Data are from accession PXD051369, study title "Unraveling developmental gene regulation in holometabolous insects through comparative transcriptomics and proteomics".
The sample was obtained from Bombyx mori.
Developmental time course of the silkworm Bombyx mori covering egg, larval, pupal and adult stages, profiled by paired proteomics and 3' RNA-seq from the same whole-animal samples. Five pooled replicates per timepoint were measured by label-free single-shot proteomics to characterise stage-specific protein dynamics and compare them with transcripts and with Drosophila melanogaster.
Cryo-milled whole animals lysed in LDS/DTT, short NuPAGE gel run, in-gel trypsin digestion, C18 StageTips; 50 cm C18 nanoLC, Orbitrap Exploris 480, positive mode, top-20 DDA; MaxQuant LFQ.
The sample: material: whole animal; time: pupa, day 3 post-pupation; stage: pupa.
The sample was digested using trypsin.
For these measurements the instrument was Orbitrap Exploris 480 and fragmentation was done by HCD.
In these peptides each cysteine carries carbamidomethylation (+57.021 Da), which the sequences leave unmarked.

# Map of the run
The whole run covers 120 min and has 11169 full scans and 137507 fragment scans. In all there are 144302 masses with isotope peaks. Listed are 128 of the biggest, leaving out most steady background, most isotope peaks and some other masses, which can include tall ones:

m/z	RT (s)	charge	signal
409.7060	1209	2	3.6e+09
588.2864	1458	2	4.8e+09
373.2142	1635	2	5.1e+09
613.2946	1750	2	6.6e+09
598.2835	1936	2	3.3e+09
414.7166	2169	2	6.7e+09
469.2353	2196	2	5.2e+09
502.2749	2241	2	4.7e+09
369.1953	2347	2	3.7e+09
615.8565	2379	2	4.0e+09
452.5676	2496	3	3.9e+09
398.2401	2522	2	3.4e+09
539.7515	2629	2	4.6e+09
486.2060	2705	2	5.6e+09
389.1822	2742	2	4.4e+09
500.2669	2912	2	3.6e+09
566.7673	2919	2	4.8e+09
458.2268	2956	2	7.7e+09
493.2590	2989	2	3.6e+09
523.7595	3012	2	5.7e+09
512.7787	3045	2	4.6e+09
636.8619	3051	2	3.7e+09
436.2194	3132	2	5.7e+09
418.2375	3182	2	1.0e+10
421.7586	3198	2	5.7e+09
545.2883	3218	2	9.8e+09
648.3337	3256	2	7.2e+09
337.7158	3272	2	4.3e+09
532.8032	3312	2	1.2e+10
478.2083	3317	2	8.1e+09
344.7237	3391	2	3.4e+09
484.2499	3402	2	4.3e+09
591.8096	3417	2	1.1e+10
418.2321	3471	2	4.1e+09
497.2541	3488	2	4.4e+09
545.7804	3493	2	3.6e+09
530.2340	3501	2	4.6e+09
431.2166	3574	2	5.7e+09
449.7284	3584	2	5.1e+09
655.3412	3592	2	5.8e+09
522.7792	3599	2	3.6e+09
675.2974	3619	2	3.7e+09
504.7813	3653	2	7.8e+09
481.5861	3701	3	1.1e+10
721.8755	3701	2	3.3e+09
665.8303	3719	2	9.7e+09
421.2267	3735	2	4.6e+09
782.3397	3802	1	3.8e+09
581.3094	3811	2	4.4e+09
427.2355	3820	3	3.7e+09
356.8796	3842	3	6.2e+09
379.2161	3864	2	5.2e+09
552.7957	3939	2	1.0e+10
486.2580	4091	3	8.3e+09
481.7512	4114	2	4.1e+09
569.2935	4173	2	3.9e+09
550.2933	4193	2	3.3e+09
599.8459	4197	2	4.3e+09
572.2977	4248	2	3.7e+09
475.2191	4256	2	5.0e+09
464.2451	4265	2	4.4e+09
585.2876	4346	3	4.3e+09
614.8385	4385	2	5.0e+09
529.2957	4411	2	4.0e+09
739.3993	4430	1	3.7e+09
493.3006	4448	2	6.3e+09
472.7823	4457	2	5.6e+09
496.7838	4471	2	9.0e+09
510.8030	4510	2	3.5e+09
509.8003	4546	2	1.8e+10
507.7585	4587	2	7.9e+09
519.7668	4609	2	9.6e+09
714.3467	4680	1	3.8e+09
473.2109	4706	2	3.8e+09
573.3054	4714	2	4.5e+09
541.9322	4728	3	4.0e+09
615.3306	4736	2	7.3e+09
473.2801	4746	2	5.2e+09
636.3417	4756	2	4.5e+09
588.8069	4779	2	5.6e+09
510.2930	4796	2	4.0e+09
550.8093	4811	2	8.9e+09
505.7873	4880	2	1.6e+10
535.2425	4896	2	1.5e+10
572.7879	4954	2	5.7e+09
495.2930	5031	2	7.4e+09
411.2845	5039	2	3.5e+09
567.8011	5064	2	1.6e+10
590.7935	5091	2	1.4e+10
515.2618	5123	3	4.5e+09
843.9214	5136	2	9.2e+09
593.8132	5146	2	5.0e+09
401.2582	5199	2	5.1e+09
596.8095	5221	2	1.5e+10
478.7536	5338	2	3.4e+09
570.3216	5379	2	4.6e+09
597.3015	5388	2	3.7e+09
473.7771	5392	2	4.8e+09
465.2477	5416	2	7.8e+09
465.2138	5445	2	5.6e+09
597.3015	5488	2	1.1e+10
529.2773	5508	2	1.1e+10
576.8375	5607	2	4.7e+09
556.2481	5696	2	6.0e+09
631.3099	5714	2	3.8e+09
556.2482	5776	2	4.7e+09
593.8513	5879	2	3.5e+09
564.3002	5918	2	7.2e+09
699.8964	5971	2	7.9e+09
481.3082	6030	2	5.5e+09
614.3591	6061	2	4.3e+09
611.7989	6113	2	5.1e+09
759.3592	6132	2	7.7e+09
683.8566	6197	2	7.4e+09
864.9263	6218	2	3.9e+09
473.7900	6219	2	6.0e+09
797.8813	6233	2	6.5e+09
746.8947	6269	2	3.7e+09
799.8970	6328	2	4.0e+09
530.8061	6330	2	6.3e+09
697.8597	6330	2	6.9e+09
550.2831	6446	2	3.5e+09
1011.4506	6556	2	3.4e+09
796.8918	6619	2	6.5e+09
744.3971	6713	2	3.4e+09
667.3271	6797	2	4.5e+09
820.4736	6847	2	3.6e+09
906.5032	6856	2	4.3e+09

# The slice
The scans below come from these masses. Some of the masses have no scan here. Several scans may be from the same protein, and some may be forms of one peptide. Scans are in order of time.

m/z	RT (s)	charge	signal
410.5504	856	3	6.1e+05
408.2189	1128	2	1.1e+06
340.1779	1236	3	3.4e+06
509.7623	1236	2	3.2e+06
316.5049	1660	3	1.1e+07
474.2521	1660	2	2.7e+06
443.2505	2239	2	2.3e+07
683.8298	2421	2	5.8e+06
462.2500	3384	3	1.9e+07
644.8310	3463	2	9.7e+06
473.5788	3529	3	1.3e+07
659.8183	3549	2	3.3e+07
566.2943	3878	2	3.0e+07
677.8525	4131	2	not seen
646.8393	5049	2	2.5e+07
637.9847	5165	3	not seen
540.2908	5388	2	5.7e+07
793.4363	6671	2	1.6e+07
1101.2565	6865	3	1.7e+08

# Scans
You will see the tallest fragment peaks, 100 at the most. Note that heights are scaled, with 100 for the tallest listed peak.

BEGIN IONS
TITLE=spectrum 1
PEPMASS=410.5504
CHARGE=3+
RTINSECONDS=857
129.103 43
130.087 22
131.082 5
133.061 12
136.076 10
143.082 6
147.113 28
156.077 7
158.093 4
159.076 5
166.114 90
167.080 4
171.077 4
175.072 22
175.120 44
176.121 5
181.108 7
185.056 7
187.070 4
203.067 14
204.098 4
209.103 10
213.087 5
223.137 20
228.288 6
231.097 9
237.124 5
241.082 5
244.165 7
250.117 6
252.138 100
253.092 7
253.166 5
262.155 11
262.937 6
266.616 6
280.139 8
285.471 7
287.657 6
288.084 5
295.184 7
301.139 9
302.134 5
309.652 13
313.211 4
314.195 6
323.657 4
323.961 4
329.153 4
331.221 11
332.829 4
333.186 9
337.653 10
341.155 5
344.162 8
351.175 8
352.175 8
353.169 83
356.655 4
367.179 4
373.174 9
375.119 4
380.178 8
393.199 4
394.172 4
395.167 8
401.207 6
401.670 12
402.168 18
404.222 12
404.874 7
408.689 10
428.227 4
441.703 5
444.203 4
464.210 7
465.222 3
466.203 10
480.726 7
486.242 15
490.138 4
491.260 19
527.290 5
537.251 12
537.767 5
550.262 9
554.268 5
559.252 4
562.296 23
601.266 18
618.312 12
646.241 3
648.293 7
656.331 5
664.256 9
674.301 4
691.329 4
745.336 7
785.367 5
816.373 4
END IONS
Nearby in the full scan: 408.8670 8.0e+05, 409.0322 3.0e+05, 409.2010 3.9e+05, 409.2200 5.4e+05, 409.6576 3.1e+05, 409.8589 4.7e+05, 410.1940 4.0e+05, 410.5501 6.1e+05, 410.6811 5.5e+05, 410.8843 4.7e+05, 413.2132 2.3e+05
Best match: IRQEEENRR
Conf.: 98%
Close rivals: -
Ion assignments: y1-NH3 (158.09) | y2^2 (166.11) | y1 (175.12) | y3^2 (223.14) | b2-NH3 (253.17) | y4^2 (287.66) | y2-H2O (313.21) | y2-NH3 (314.20) | y2 (331.22) | y5^2 (352.18) | b6^2 (393.20) | precursor-NH3^3 (404.87) | b7-NH3^2 (441.70) | y7^2 (480.73) | b4 (527.29) | y8-NH3^2 (550.26) | b5 (656.33) | b6 (785.37)
Likely co-fragmented peptide: EEASASAR (2+, m/z 410.69): y3 (333.19) | y4 (404.22) | y5 (491.26) | y6 (562.30)

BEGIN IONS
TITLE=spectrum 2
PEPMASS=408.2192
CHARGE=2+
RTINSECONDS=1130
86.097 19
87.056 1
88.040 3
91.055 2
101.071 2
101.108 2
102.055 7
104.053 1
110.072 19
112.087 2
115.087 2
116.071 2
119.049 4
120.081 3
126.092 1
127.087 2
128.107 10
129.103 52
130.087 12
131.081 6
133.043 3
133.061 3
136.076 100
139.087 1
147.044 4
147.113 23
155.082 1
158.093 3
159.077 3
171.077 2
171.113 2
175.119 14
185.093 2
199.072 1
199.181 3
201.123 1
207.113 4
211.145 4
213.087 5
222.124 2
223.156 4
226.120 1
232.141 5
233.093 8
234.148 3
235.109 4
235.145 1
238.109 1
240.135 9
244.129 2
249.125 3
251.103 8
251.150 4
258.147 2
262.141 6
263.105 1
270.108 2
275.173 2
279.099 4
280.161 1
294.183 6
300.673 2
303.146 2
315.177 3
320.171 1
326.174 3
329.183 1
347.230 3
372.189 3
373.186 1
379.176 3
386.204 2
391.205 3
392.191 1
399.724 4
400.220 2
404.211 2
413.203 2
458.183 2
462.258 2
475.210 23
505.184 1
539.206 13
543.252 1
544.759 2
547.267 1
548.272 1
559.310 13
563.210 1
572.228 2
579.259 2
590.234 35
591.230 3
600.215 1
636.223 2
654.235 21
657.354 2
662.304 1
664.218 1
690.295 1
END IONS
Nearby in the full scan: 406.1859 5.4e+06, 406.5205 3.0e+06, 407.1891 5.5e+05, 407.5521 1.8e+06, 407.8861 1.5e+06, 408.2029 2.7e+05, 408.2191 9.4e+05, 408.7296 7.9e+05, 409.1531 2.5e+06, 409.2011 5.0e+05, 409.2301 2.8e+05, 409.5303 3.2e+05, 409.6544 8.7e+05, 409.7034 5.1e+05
Best match: SAGPVEQK
Conf.: 90%
Close rivals: -
Ion assignments: immonium Q (101.07) | immonium K (101.11) | immonium E (102.06) | y1-H2O (129.10) | y1-NH3 (130.09) | a2 (131.08) | y1 (147.11) | b2 (159.08) | y2-NH3 (258.15) | y2 (275.17) | y5^2 (300.67) | y6-H2O^2 (320.17) | y6^2 (329.18) | y3-H2O (386.20) | y3 (404.21) | y6 (657.35)

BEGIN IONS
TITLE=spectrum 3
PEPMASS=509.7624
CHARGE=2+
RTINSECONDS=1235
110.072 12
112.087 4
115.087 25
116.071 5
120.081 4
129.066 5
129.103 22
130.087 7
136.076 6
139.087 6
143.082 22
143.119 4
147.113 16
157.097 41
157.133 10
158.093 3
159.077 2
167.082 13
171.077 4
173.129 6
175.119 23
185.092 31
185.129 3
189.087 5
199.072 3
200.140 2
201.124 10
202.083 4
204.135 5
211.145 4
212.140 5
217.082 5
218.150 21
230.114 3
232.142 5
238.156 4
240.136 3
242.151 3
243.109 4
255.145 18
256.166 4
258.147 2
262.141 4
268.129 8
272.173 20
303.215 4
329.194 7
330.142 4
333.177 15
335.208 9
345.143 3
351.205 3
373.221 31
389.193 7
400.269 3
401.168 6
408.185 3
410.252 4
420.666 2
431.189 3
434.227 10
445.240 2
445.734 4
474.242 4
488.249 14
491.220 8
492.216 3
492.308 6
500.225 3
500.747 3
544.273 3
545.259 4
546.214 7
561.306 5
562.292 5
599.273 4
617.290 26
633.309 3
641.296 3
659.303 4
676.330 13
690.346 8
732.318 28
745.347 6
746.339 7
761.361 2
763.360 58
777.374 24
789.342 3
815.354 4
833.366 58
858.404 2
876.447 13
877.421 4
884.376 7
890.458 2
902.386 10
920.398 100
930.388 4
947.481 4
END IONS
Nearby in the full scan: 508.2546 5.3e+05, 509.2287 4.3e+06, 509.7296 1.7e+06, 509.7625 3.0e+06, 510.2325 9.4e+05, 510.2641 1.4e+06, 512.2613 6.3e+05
Best match: AGLSEEEKR
Conf.: 90%
Close rivals: -
Ion assignments: immonium R-NH3 (112.09) | b2 (129.07) | y1-NH3 (158.09) | y1 (175.12) | b3 (242.15) | y2 (303.22) | y6^2 (389.19) | y7^2 (445.73) | y8^2 (474.24) | y4-NH3 (544.27) | y4 (561.31) | y5 (690.35) | y6 (777.37) | y7 (890.46) | y8 (947.48)

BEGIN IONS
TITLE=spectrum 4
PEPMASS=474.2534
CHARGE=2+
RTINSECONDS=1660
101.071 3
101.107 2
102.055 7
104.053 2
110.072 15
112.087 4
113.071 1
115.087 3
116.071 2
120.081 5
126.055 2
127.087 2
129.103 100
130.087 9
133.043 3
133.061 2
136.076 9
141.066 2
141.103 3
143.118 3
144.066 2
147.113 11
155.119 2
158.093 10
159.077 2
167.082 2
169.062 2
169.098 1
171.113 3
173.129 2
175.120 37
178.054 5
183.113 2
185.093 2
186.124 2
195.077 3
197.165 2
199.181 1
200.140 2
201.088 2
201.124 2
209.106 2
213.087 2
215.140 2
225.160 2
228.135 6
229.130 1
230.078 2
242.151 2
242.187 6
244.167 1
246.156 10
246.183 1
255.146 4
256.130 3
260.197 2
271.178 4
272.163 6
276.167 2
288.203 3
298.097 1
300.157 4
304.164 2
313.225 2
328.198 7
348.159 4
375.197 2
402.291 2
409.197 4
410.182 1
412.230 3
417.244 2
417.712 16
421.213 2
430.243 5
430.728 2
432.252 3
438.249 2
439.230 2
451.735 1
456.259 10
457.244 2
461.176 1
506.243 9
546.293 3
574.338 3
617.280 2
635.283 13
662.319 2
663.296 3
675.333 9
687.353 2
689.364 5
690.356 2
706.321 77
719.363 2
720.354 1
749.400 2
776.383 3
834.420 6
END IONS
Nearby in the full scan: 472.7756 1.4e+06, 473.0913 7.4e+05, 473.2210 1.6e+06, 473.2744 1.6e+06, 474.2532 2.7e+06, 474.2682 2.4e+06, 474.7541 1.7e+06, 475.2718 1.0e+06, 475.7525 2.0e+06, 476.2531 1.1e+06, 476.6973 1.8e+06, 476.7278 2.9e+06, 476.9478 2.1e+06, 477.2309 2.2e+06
Best match: LKAEMEAR
Conf.: 99%
Close rivals: -
Ion assignments: immonium K (101.11) | immonium E (102.06) | immonium M (104.05) | immonium R-NH3 (112.09) | y1-NH3 (158.09) | y1 (175.12) | b2-NH3 (225.16) | y2-NH3 (229.13) | b2 (242.19) | y2 (246.16) | b3 (313.23) | y3 (375.20) | y7-NH3^2 (409.20) | y7^2 (417.71) | y4 (506.24) | y5-H2O (617.28) | y5 (635.28) | y6 (706.32) | y7 (834.42)

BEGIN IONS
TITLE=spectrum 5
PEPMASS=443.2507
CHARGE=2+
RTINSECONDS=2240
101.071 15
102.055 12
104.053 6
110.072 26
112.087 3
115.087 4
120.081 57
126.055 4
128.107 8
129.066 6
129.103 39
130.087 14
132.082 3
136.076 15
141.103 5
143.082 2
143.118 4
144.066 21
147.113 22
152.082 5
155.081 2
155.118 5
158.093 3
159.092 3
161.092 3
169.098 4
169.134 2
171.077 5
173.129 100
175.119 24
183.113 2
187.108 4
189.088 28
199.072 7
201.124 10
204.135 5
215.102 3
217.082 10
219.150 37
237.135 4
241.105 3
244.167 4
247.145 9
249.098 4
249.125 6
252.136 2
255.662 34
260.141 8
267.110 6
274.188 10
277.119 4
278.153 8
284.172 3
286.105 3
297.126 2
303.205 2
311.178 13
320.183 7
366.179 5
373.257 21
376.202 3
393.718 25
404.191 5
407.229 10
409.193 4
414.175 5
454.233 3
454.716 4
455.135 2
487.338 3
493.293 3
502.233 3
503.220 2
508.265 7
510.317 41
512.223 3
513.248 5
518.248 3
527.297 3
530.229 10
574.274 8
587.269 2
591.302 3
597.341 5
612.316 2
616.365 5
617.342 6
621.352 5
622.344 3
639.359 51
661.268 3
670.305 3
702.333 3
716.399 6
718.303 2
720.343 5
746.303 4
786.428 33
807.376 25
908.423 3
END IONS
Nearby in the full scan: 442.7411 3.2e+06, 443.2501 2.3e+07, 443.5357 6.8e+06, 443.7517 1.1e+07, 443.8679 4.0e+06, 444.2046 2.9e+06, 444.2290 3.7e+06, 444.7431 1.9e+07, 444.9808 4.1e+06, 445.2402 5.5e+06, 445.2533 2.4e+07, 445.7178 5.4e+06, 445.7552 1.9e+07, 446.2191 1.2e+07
Best match: VFEHVVR
Conf.: 99%
Close rivals: -
Ion assignments: immonium E (102.06) | immonium H (110.07) | immonium R-NH3 (112.09) | immonium F (120.08) | y1-NH3 (158.09) | y1 (175.12) | a2 (219.15) | internal-HV (237.14) | b2 (247.15) | internal-EH-H2O (249.10) | internal-FE-CO (249.13) | y4^2 (255.66) | internal-EH (267.11) | y2 (274.19) | internal-FE (277.12) | y5-H2O^2 (311.18) | y5^2 (320.18) | internal-EHV (366.18) | y3 (373.26) | y6^2 (393.72) | internal-FEH (414.18) | y4-NH3 (493.29) | y4 (510.32) | b4 (513.25) | b5 (612.32) | y5-H2O (621.35) | y5 (639.36) | y6 (786.43)

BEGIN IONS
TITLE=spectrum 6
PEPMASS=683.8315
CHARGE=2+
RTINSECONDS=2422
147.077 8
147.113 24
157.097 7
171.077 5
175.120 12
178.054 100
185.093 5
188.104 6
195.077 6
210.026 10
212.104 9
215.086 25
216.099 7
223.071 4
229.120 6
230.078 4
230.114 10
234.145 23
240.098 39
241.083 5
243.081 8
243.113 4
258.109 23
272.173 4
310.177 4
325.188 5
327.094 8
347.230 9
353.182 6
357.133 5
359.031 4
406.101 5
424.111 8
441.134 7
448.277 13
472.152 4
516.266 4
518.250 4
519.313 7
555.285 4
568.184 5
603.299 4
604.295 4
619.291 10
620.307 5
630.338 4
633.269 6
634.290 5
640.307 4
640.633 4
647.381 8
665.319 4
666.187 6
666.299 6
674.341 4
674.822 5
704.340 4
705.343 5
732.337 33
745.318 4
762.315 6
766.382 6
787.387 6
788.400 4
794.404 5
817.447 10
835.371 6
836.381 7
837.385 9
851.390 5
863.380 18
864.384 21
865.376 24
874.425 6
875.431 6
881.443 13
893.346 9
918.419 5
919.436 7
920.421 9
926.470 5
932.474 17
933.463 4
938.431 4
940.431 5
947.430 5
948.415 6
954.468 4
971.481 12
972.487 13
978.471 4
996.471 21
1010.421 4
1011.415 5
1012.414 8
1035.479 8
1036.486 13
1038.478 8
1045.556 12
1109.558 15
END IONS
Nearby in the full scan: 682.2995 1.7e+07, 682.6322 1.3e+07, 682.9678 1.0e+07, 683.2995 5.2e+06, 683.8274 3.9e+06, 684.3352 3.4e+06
Best match: EQLDSM(ox)QATLSK
Conf.: 99%
Close rivals: -
Ion assignments: y1 (147.11) | a2 (230.11) | y2 (234.15) | b2-H2O (240.10) | b2-NH3 (241.08) | b2 (258.11) | y3 (347.23) | b3-H2O (353.18) | y4 (448.28) | y5 (519.31) | y10^2 (555.29) | y6 (647.38) | precursor-H2O^2 (674.82) | y7 (794.40) | y8-CH4SO (817.45) | y8 (881.44) | y9-CH4SO (932.47) | y9 (996.47) | y10-CH4SO (1045.56) | y10 (1109.56)
Likely co-fragmented peptide: RVMESEMM(ox)PSGDGQTM(ox)VK (3+, m/z 682.30): b6 (732.34) | y8 (851.39) | b7 (863.38) | y9 (938.43) | y10 (1035.48)

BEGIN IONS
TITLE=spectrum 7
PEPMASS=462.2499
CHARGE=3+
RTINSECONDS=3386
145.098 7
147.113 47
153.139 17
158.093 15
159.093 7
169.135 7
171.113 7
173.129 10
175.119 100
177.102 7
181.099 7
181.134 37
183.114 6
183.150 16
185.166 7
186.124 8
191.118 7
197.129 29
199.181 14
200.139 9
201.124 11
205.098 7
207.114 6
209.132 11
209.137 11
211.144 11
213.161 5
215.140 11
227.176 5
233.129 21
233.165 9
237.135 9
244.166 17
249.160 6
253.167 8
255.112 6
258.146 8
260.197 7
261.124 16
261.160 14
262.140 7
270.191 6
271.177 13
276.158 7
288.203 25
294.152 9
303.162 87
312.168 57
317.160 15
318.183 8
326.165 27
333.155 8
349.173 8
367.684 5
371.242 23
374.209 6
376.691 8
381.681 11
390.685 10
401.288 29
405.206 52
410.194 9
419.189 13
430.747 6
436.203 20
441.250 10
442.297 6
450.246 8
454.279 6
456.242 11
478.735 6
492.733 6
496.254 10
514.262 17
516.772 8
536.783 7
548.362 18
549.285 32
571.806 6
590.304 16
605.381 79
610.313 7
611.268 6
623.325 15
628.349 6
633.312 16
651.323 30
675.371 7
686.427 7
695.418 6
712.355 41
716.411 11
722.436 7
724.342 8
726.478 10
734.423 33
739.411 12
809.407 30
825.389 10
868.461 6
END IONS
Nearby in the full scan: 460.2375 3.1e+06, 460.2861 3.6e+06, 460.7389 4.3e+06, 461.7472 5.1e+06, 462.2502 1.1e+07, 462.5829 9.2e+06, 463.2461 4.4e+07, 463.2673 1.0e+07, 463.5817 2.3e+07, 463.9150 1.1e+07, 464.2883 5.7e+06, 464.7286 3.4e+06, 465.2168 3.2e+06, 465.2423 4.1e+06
Best match: ELRDHEGFLLR
Conf.: 99%
Close rivals: -
Ion assignments: y1-NH3 (158.09) | y1 (175.12) | b3-H2O^2 (191.12) | a2 (215.14) | y2-H2O (270.19) | y2-NH3 (271.18) | y2 (288.20) | b5-H2O^2 (317.16) | internal-GFL (318.18) | b5^2 (326.17) | a3 (371.24) | b6-H2O^2 (381.68) | b6^2 (390.69) | y3 (401.29) | b7-H2O^2 (410.19) | b7^2 (419.19) | precursor-H2O^3 (456.24) | b8^2 (492.73) | b4-H2O (496.25) | b4 (514.26) | y4 (548.36) | y9^2 (571.81) | y5 (605.38) | a5 (623.33) | y10^2 (628.35) | b5-H2O (633.31) | b5 (651.32) | y6-H2O (716.41) | y6 (734.42)

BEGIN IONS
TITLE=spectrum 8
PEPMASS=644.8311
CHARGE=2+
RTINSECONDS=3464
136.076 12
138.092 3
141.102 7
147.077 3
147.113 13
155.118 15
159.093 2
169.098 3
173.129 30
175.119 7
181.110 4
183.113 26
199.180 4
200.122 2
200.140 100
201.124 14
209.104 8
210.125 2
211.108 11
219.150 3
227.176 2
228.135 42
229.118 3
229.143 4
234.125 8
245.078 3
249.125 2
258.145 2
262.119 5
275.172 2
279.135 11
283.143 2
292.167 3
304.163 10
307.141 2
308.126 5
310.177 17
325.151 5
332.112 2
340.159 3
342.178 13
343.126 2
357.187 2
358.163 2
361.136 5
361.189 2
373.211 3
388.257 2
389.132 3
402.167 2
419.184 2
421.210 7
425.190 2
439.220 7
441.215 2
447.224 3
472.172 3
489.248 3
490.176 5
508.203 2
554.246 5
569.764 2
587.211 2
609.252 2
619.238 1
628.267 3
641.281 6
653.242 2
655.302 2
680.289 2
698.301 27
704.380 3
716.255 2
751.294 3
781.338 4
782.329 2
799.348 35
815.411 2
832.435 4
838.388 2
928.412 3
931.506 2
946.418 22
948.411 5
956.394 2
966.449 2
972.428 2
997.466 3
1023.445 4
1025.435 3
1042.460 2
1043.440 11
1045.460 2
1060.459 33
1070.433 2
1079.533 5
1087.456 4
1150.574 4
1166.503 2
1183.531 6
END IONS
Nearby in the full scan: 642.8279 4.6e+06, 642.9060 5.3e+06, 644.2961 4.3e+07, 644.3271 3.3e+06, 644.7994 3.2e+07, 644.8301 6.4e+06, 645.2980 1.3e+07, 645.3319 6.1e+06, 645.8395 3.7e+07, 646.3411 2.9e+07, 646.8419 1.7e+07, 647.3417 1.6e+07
Best match: EVEVQMNAIQK
Conf.: 90%
Close rivals: -
Ion assignments: y1 (147.11) | a2 (201.12) | b2-H2O (211.11) | b2 (229.12) | y2-NH3 (258.15) | y2 (275.17) | b3 (358.16) | y3 (388.26) | b4-H2O (439.22) | y6 (704.38) | y7-NH3 (815.41) | y7 (832.44) | y8 (931.51) | b9-NH3 (997.47)
Likely co-fragmented peptide: NLNFTGSDEYK (2+, m/z 644.29): b2 (228.14) | y2 (310.18) | b3 (342.18) | b4 (489.25) | y4 (554.25) | y5 (641.28) | y6 (698.30) | y7 (799.35) | y8 (946.42) | y9 (1060.46)

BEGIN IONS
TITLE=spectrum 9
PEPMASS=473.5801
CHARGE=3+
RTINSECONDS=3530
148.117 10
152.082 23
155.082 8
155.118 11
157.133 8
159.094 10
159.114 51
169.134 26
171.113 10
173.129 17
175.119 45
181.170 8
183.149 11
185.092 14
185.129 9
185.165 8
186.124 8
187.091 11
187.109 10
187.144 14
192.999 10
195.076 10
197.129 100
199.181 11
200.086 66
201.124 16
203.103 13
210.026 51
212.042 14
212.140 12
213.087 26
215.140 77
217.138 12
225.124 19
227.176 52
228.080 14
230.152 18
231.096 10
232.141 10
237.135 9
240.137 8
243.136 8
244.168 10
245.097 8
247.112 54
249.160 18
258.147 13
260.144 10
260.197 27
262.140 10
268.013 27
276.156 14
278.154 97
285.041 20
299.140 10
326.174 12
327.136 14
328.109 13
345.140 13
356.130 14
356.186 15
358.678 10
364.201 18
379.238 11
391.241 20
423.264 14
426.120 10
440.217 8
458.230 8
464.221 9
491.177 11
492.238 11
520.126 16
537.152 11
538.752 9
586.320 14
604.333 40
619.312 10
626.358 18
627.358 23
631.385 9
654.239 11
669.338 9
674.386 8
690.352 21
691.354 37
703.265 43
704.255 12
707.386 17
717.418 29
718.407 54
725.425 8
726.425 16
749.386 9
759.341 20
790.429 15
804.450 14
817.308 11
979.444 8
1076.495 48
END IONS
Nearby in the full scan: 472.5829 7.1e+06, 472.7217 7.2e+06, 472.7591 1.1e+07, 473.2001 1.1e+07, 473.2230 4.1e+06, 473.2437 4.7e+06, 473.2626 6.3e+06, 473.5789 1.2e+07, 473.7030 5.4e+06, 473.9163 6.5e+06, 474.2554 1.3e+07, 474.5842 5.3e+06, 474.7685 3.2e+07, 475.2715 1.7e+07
Best match: LTKPDDYYYLK
Conf.: 99%
Close rivals: -
Ion assignments: a2 (187.14) | b2-H2O (197.13) | b2 (215.14) | y2 (260.20) | y3 (423.26) | y8^2 (538.75) | y4 (586.32) | y5 (749.39) | y7 (979.44) | y8 (1076.50)

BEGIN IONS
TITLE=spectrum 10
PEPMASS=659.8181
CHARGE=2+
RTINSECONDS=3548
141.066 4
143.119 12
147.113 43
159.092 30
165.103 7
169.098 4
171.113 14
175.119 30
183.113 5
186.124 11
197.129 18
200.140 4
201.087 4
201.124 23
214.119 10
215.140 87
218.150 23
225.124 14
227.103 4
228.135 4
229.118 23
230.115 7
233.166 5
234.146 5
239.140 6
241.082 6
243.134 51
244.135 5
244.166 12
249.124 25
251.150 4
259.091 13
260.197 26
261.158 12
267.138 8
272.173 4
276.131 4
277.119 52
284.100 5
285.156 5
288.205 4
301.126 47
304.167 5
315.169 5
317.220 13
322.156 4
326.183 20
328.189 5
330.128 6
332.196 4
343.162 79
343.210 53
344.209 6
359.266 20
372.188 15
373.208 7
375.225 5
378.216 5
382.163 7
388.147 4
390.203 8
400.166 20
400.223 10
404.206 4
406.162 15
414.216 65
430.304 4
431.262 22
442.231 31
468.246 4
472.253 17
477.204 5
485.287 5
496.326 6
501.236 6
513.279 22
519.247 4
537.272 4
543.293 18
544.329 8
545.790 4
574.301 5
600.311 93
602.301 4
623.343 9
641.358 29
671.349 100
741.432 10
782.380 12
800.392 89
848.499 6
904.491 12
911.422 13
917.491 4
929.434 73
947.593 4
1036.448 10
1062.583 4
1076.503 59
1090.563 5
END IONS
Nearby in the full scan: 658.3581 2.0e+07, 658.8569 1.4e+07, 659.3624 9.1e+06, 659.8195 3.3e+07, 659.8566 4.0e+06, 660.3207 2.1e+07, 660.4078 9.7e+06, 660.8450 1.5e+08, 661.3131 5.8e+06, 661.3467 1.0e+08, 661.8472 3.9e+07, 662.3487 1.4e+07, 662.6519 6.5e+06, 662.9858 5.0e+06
Best match: ELFEEAGAEPAR
Conf.: 99%
Close rivals: -
Ion assignments: internal-PA (169.10) | y1 (175.12) | internal-EA (201.09) | a2 (215.14) | b2-H2O (225.12) | internal-EP (227.10) | internal-LF-CO (233.17) | internal-EE-H2O (241.08) | b2 (243.13) | internal-FE-CO (249.12) | internal-EE (259.09) | internal-LF (261.16) | internal-FE (277.12) | y3-NH3 (326.18) | internal-EEA (330.13) | y3 (343.21) | b3 (390.20) | internal-FEE (406.16) | y4 (472.25) | b4-H2O (501.24) | b4 (519.25) | y5 (543.29) | y6 (600.31) | y7 (671.35) | y8-H2O (782.38) | y8 (800.39) | y9-H2O (911.42) | y9 (929.43) | y10 (1076.50)

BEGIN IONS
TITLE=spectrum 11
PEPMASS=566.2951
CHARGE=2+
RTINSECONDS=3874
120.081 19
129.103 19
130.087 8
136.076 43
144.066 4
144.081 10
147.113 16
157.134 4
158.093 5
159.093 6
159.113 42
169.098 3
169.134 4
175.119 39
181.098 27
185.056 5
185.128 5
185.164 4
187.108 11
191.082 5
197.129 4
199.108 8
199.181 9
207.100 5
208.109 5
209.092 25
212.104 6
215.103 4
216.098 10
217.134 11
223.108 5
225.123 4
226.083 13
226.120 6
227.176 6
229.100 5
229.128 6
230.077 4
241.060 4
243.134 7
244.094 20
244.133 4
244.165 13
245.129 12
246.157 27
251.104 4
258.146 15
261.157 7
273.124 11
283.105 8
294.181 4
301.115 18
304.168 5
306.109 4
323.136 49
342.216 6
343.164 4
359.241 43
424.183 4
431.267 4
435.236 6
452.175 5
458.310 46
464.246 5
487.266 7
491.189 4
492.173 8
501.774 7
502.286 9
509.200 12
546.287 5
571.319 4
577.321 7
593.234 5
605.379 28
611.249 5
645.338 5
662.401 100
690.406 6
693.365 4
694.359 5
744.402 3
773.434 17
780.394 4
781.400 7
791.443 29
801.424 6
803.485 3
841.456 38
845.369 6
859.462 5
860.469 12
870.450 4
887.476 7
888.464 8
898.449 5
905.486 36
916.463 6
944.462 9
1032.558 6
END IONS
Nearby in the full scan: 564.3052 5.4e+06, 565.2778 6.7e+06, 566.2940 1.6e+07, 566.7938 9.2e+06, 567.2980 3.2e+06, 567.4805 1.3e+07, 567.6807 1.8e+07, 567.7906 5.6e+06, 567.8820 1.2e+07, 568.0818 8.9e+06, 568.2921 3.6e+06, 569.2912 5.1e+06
Best match: EPNEGFVLAR
Conf.: 99%
Close rivals: -
Ion assignments: immonium F (120.08) | internal-LA-CO (157.13) | y1-NH3 (158.09) | y1 (175.12) | internal-LA (185.13) | a2 (199.11) | b2-H2O (209.09) | internal-PN (212.10) | internal-NE-CO (216.10) | internal-NE-H2O (226.08) | y2-NH3 (229.13) | internal-NE (244.09) | y2 (246.16) | internal-NEG-H2O (283.11) | internal-NEG (301.12) | internal-GFV (304.17) | b3-H2O (323.14) | y3-NH3 (342.22) | y3 (359.24) | internal-FVLA (431.27) | b4-H2O (452.18) | y4 (458.31) | y9^2 (501.77) | b5-H2O (509.20) | y5 (605.38) | y6 (662.40) | y7-H2O (773.43) | y7 (791.44) | y8-H2O (887.48) | y8-NH3 (888.46) | y8 (905.49)

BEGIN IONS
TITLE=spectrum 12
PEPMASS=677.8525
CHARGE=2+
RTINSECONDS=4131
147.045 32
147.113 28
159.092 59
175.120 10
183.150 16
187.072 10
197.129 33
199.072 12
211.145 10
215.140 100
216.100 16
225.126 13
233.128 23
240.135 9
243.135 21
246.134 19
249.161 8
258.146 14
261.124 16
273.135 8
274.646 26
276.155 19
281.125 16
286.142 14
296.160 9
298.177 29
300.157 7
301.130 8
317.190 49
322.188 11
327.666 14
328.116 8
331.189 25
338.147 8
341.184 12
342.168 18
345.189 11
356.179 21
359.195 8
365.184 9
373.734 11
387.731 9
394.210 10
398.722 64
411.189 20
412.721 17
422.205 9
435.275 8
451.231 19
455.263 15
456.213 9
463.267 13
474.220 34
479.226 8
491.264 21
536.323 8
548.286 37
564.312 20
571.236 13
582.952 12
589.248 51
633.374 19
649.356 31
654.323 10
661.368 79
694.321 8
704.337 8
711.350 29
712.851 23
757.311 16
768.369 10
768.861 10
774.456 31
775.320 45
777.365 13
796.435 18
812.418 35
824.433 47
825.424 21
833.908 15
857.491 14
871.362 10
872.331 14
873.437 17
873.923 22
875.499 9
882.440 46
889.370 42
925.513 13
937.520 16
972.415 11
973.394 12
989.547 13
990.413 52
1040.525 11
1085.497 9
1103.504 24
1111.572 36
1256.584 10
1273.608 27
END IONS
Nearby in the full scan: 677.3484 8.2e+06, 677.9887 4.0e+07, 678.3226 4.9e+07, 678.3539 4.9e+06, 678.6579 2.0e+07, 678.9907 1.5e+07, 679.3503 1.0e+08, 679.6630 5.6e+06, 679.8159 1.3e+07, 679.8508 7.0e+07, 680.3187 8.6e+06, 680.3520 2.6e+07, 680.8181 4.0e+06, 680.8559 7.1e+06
Best match: EIADLYSSNTIK isolated at M+1
Conf.: 90%
Close rivals: -
Ion assignments: y1 (147.11) | a2 (215.14) | b2-H2O (225.13) | b2 (243.14) | b3-H2O (296.16) | b4-H2O (411.19) | y6 (649.36) | y7 (812.42) | y8 (925.51) | y9 (1040.53) | y10 (1111.57)

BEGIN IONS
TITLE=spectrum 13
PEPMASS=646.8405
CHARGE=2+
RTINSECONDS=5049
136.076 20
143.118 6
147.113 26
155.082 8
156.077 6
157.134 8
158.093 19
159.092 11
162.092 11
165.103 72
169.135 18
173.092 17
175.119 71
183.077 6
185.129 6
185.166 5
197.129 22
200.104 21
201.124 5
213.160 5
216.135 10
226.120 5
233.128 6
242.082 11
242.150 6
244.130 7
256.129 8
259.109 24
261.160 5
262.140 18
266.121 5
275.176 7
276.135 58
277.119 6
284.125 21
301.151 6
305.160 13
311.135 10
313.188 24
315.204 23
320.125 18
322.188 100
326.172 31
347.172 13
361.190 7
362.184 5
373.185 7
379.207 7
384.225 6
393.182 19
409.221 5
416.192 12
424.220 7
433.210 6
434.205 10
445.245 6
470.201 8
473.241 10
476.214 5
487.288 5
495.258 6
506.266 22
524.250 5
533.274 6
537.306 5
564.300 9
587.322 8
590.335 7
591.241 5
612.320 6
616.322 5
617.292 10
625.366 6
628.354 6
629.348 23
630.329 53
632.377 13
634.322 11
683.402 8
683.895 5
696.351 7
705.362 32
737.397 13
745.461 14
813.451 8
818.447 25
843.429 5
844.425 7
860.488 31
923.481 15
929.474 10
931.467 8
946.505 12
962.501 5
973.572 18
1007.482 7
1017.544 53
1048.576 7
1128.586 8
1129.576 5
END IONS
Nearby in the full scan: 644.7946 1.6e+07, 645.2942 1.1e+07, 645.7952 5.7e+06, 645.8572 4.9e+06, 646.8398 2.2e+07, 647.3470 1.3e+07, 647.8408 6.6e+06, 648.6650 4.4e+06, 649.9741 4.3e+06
Best match: FQAQLAQLMDK
Conf.: 99%
Close rivals: -
Ion assignments: y1 (147.11) | y2-H2O (244.13) | b2-NH3 (259.11) | y2 (262.14) | b2 (276.14) | internal-AQL (313.19) | b3 (347.17) | internal-AQLA (384.23) | y3 (393.18) | y4 (506.27) | y10-H2O^2 (564.30) | y5-NH3 (617.29) | y5 (634.32) | y6 (705.36) | y7 (818.45) | y8-NH3 (929.47) | y8 (946.51) | y9 (1017.54)

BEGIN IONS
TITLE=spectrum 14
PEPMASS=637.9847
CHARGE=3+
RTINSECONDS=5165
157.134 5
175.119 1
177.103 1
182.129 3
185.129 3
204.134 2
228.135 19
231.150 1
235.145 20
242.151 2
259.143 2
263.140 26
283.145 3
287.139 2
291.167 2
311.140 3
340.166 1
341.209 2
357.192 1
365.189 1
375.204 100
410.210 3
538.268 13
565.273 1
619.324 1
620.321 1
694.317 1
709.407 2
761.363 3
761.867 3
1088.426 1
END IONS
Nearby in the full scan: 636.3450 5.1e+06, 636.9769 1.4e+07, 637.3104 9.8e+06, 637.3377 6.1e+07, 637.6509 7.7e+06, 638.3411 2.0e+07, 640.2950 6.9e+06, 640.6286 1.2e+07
Best match: GGLRDPILDDYEDFQR isolated at M+3
Conf.: 60%
Close rivals: -
Ion assignments: y1 (175.12) | b3 (228.14) | y4^2 (283.15) | y4 (565.27) | y5 (694.32) | b7 (709.41)

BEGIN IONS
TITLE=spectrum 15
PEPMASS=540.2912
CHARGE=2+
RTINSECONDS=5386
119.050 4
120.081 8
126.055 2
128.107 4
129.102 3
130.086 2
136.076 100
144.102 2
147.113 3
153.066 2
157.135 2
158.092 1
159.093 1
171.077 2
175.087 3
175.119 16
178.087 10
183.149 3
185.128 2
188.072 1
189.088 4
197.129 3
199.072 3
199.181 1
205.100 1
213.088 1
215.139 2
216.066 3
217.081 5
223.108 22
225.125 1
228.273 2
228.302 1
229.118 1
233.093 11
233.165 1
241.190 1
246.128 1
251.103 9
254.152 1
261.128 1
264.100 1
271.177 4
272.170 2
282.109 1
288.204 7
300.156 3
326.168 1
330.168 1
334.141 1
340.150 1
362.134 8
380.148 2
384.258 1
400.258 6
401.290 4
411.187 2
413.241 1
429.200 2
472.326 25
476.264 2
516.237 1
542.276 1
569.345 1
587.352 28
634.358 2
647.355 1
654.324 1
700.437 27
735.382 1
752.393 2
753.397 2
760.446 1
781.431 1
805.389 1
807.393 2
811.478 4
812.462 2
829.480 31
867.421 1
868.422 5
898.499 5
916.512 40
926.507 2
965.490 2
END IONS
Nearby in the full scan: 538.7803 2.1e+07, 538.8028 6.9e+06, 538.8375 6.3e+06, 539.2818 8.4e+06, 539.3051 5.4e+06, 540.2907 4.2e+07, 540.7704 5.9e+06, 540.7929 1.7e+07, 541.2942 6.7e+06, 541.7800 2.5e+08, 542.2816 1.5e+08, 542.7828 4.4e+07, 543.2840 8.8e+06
Best match: YSELDALLR
Conf.: 99%
Close rivals: -
Ion assignments: immonium Y (136.08) | internal-AL-CO (157.14) | y1-NH3 (158.09) | y1 (175.12) | internal-AL (185.13) | internal-SE-CO (189.09) | internal-SE-H2O (199.07) | internal-SE (217.08) | a2 (223.11) | internal-LD (229.12) | b2-H2O (233.09) | b2 (251.10) | y2-NH3 (271.18) | y2 (288.20) | internal-LDA (300.16) | internal-SEL (330.17) | b3-H2O (362.13) | b3 (380.15) | y3-NH3 (384.26) | y3 (401.29) | internal-LDAL (413.24) | internal-ELDA (429.20) | y4 (472.33) | y5-H2O (569.35) | y5 (587.35) | y6 (700.44) | y7 (829.48) | y8-H2O (898.50) | y8 (916.51)

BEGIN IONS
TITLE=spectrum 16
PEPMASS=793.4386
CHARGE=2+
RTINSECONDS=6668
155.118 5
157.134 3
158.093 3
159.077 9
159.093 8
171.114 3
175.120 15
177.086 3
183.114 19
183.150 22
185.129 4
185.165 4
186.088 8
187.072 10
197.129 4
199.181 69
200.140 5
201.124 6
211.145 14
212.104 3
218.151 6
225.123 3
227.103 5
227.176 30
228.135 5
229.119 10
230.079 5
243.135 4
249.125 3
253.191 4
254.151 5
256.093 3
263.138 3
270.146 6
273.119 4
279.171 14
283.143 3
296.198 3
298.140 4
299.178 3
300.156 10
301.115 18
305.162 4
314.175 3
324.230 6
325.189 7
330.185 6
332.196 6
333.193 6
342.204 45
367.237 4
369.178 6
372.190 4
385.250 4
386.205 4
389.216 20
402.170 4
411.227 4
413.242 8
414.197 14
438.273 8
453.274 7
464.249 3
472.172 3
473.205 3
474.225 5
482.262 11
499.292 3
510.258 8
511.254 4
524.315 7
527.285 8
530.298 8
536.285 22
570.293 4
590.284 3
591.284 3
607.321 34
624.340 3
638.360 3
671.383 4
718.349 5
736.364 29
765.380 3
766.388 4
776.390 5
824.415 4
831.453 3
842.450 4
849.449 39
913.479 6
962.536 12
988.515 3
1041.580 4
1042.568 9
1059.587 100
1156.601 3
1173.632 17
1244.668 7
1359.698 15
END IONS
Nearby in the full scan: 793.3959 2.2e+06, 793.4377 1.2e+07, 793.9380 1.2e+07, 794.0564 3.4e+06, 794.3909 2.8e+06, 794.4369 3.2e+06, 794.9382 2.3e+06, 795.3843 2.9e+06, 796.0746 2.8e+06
Best match: LLDANPILEAFGNAK
Conf.: 90%
Close rivals: -
Ion assignments: internal-AN-CO (158.09) | internal-DA-CO (159.08) | internal-PI-CO (183.15) | internal-AN (186.09) | internal-DA (187.07) | a2 (199.18) | y2-H2O (200.14) | y2-NH3 (201.12) | internal-PI (211.15) | internal-NP (212.10) | y2 (218.15) | internal-LE-H2O (225.12) | b2 (227.18) | internal-LD (229.12) | internal-LE (243.14) | internal-ANP (283.14) | internal-LDA (300.16) | internal-DAN (301.12) | internal-LEA (314.18) | internal-PIL (324.23) | internal-NPI (325.19) | y3 (332.20) | b3 (342.20) | y4-NH3 (372.19) | y4 (389.22) | b4 (413.24) | internal-LDAN (414.20) | internal-NPIL (438.27) | internal-PILE (453.27) | a5 (499.29) | b5-NH3 (510.26) | b5 (527.29) | y10^2 (530.30) | y5 (536.29) | y6 (607.32) | b6 (624.34) | internal-PILEAF (671.38) | y7-H2O (718.35) | y7 (736.36) | y8 (849.45) | y9 (962.54) | y10-H2O (1041.58) | y10-NH3 (1042.57) | y10 (1059.59) | y11-NH3 (1156.60) | y11 (1173.63) | y12 (1244.67) | y13 (1359.70)

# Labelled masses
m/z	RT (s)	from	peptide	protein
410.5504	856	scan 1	IRQEEENRR	Myosin heavy chain 95F (A0A8R2LWN9)
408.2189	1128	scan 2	SAGPVEQK	Myosin heavy chain 95F (A0A8R2LWN9)
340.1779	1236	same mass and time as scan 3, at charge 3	AGLSEEEKR	Myosin heavy chain 95F (A0A8R2LWN9)
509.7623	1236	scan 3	AGLSEEEKR	Myosin heavy chain 95F (A0A8R2LWN9)
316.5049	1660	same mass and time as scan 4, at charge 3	LKAEMEAR	Myosin heavy chain 95F (A0A8R2LWN9)
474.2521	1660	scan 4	LKAEMEAR	Myosin heavy chain 95F (A0A8R2LWN9)
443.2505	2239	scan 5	VFEHVVR	Myosin heavy chain 95F (A0A8R2LWN9)
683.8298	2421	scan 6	EQLDSM(ox)QATLSK	Myosin heavy chain 95F (A0A8R2LWN9)
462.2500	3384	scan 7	ELRDHEGFLLR	Myosin heavy chain 95F (A0A8R2LWN9)
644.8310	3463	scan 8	EVEVQMNAIQK	Myosin heavy chain 95F (A0A8R2LWN9)
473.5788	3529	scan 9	LTKPDDYYYLK	Myosin heavy chain 95F (A0A8R2LWN9)
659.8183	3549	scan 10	ELFEEAGAEPAR	Myosin heavy chain 95F (A0A8R2LWN9)
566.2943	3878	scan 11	EPNEGFVLAR	Myosin heavy chain 95F (A0A8R2LWN9)
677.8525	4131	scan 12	EIADLYSSNTIK isolated at M+1	Myosin heavy chain 95F (A0A8R2LWN9)
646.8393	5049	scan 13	FQAQLAQLMDK	Myosin heavy chain 95F (A0A8R2LWN9)
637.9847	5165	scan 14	GGLRDPILDDYEDFQR isolated at M+3 (uncertain)	Myosin heavy chain 95F (A0A8R2LWN9), if the peptide is right
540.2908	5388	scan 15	YSELDALLR	Myosin heavy chain 95F (A0A8R2LWN9)
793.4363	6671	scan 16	LLDANPILEAFGNAK	Myosin heavy chain 95F (A0A8R2LWN9)
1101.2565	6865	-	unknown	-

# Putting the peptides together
- Scans 1, 2, 3, 4, 5, 6, 7, 8, 9, 10, 11, 12, 13, 15 and 16: 15 peptides of Myosin heavy chain 95F (A0A8R2LWN9). These scans cover residues 12-21, 102-113, 175-197, 266-276, 328-336, 432-438, 572-582, 621-632, 644-654, 760-768, 891-913 and 948-964 of its 1233 residues. Scan 14 may belong here too.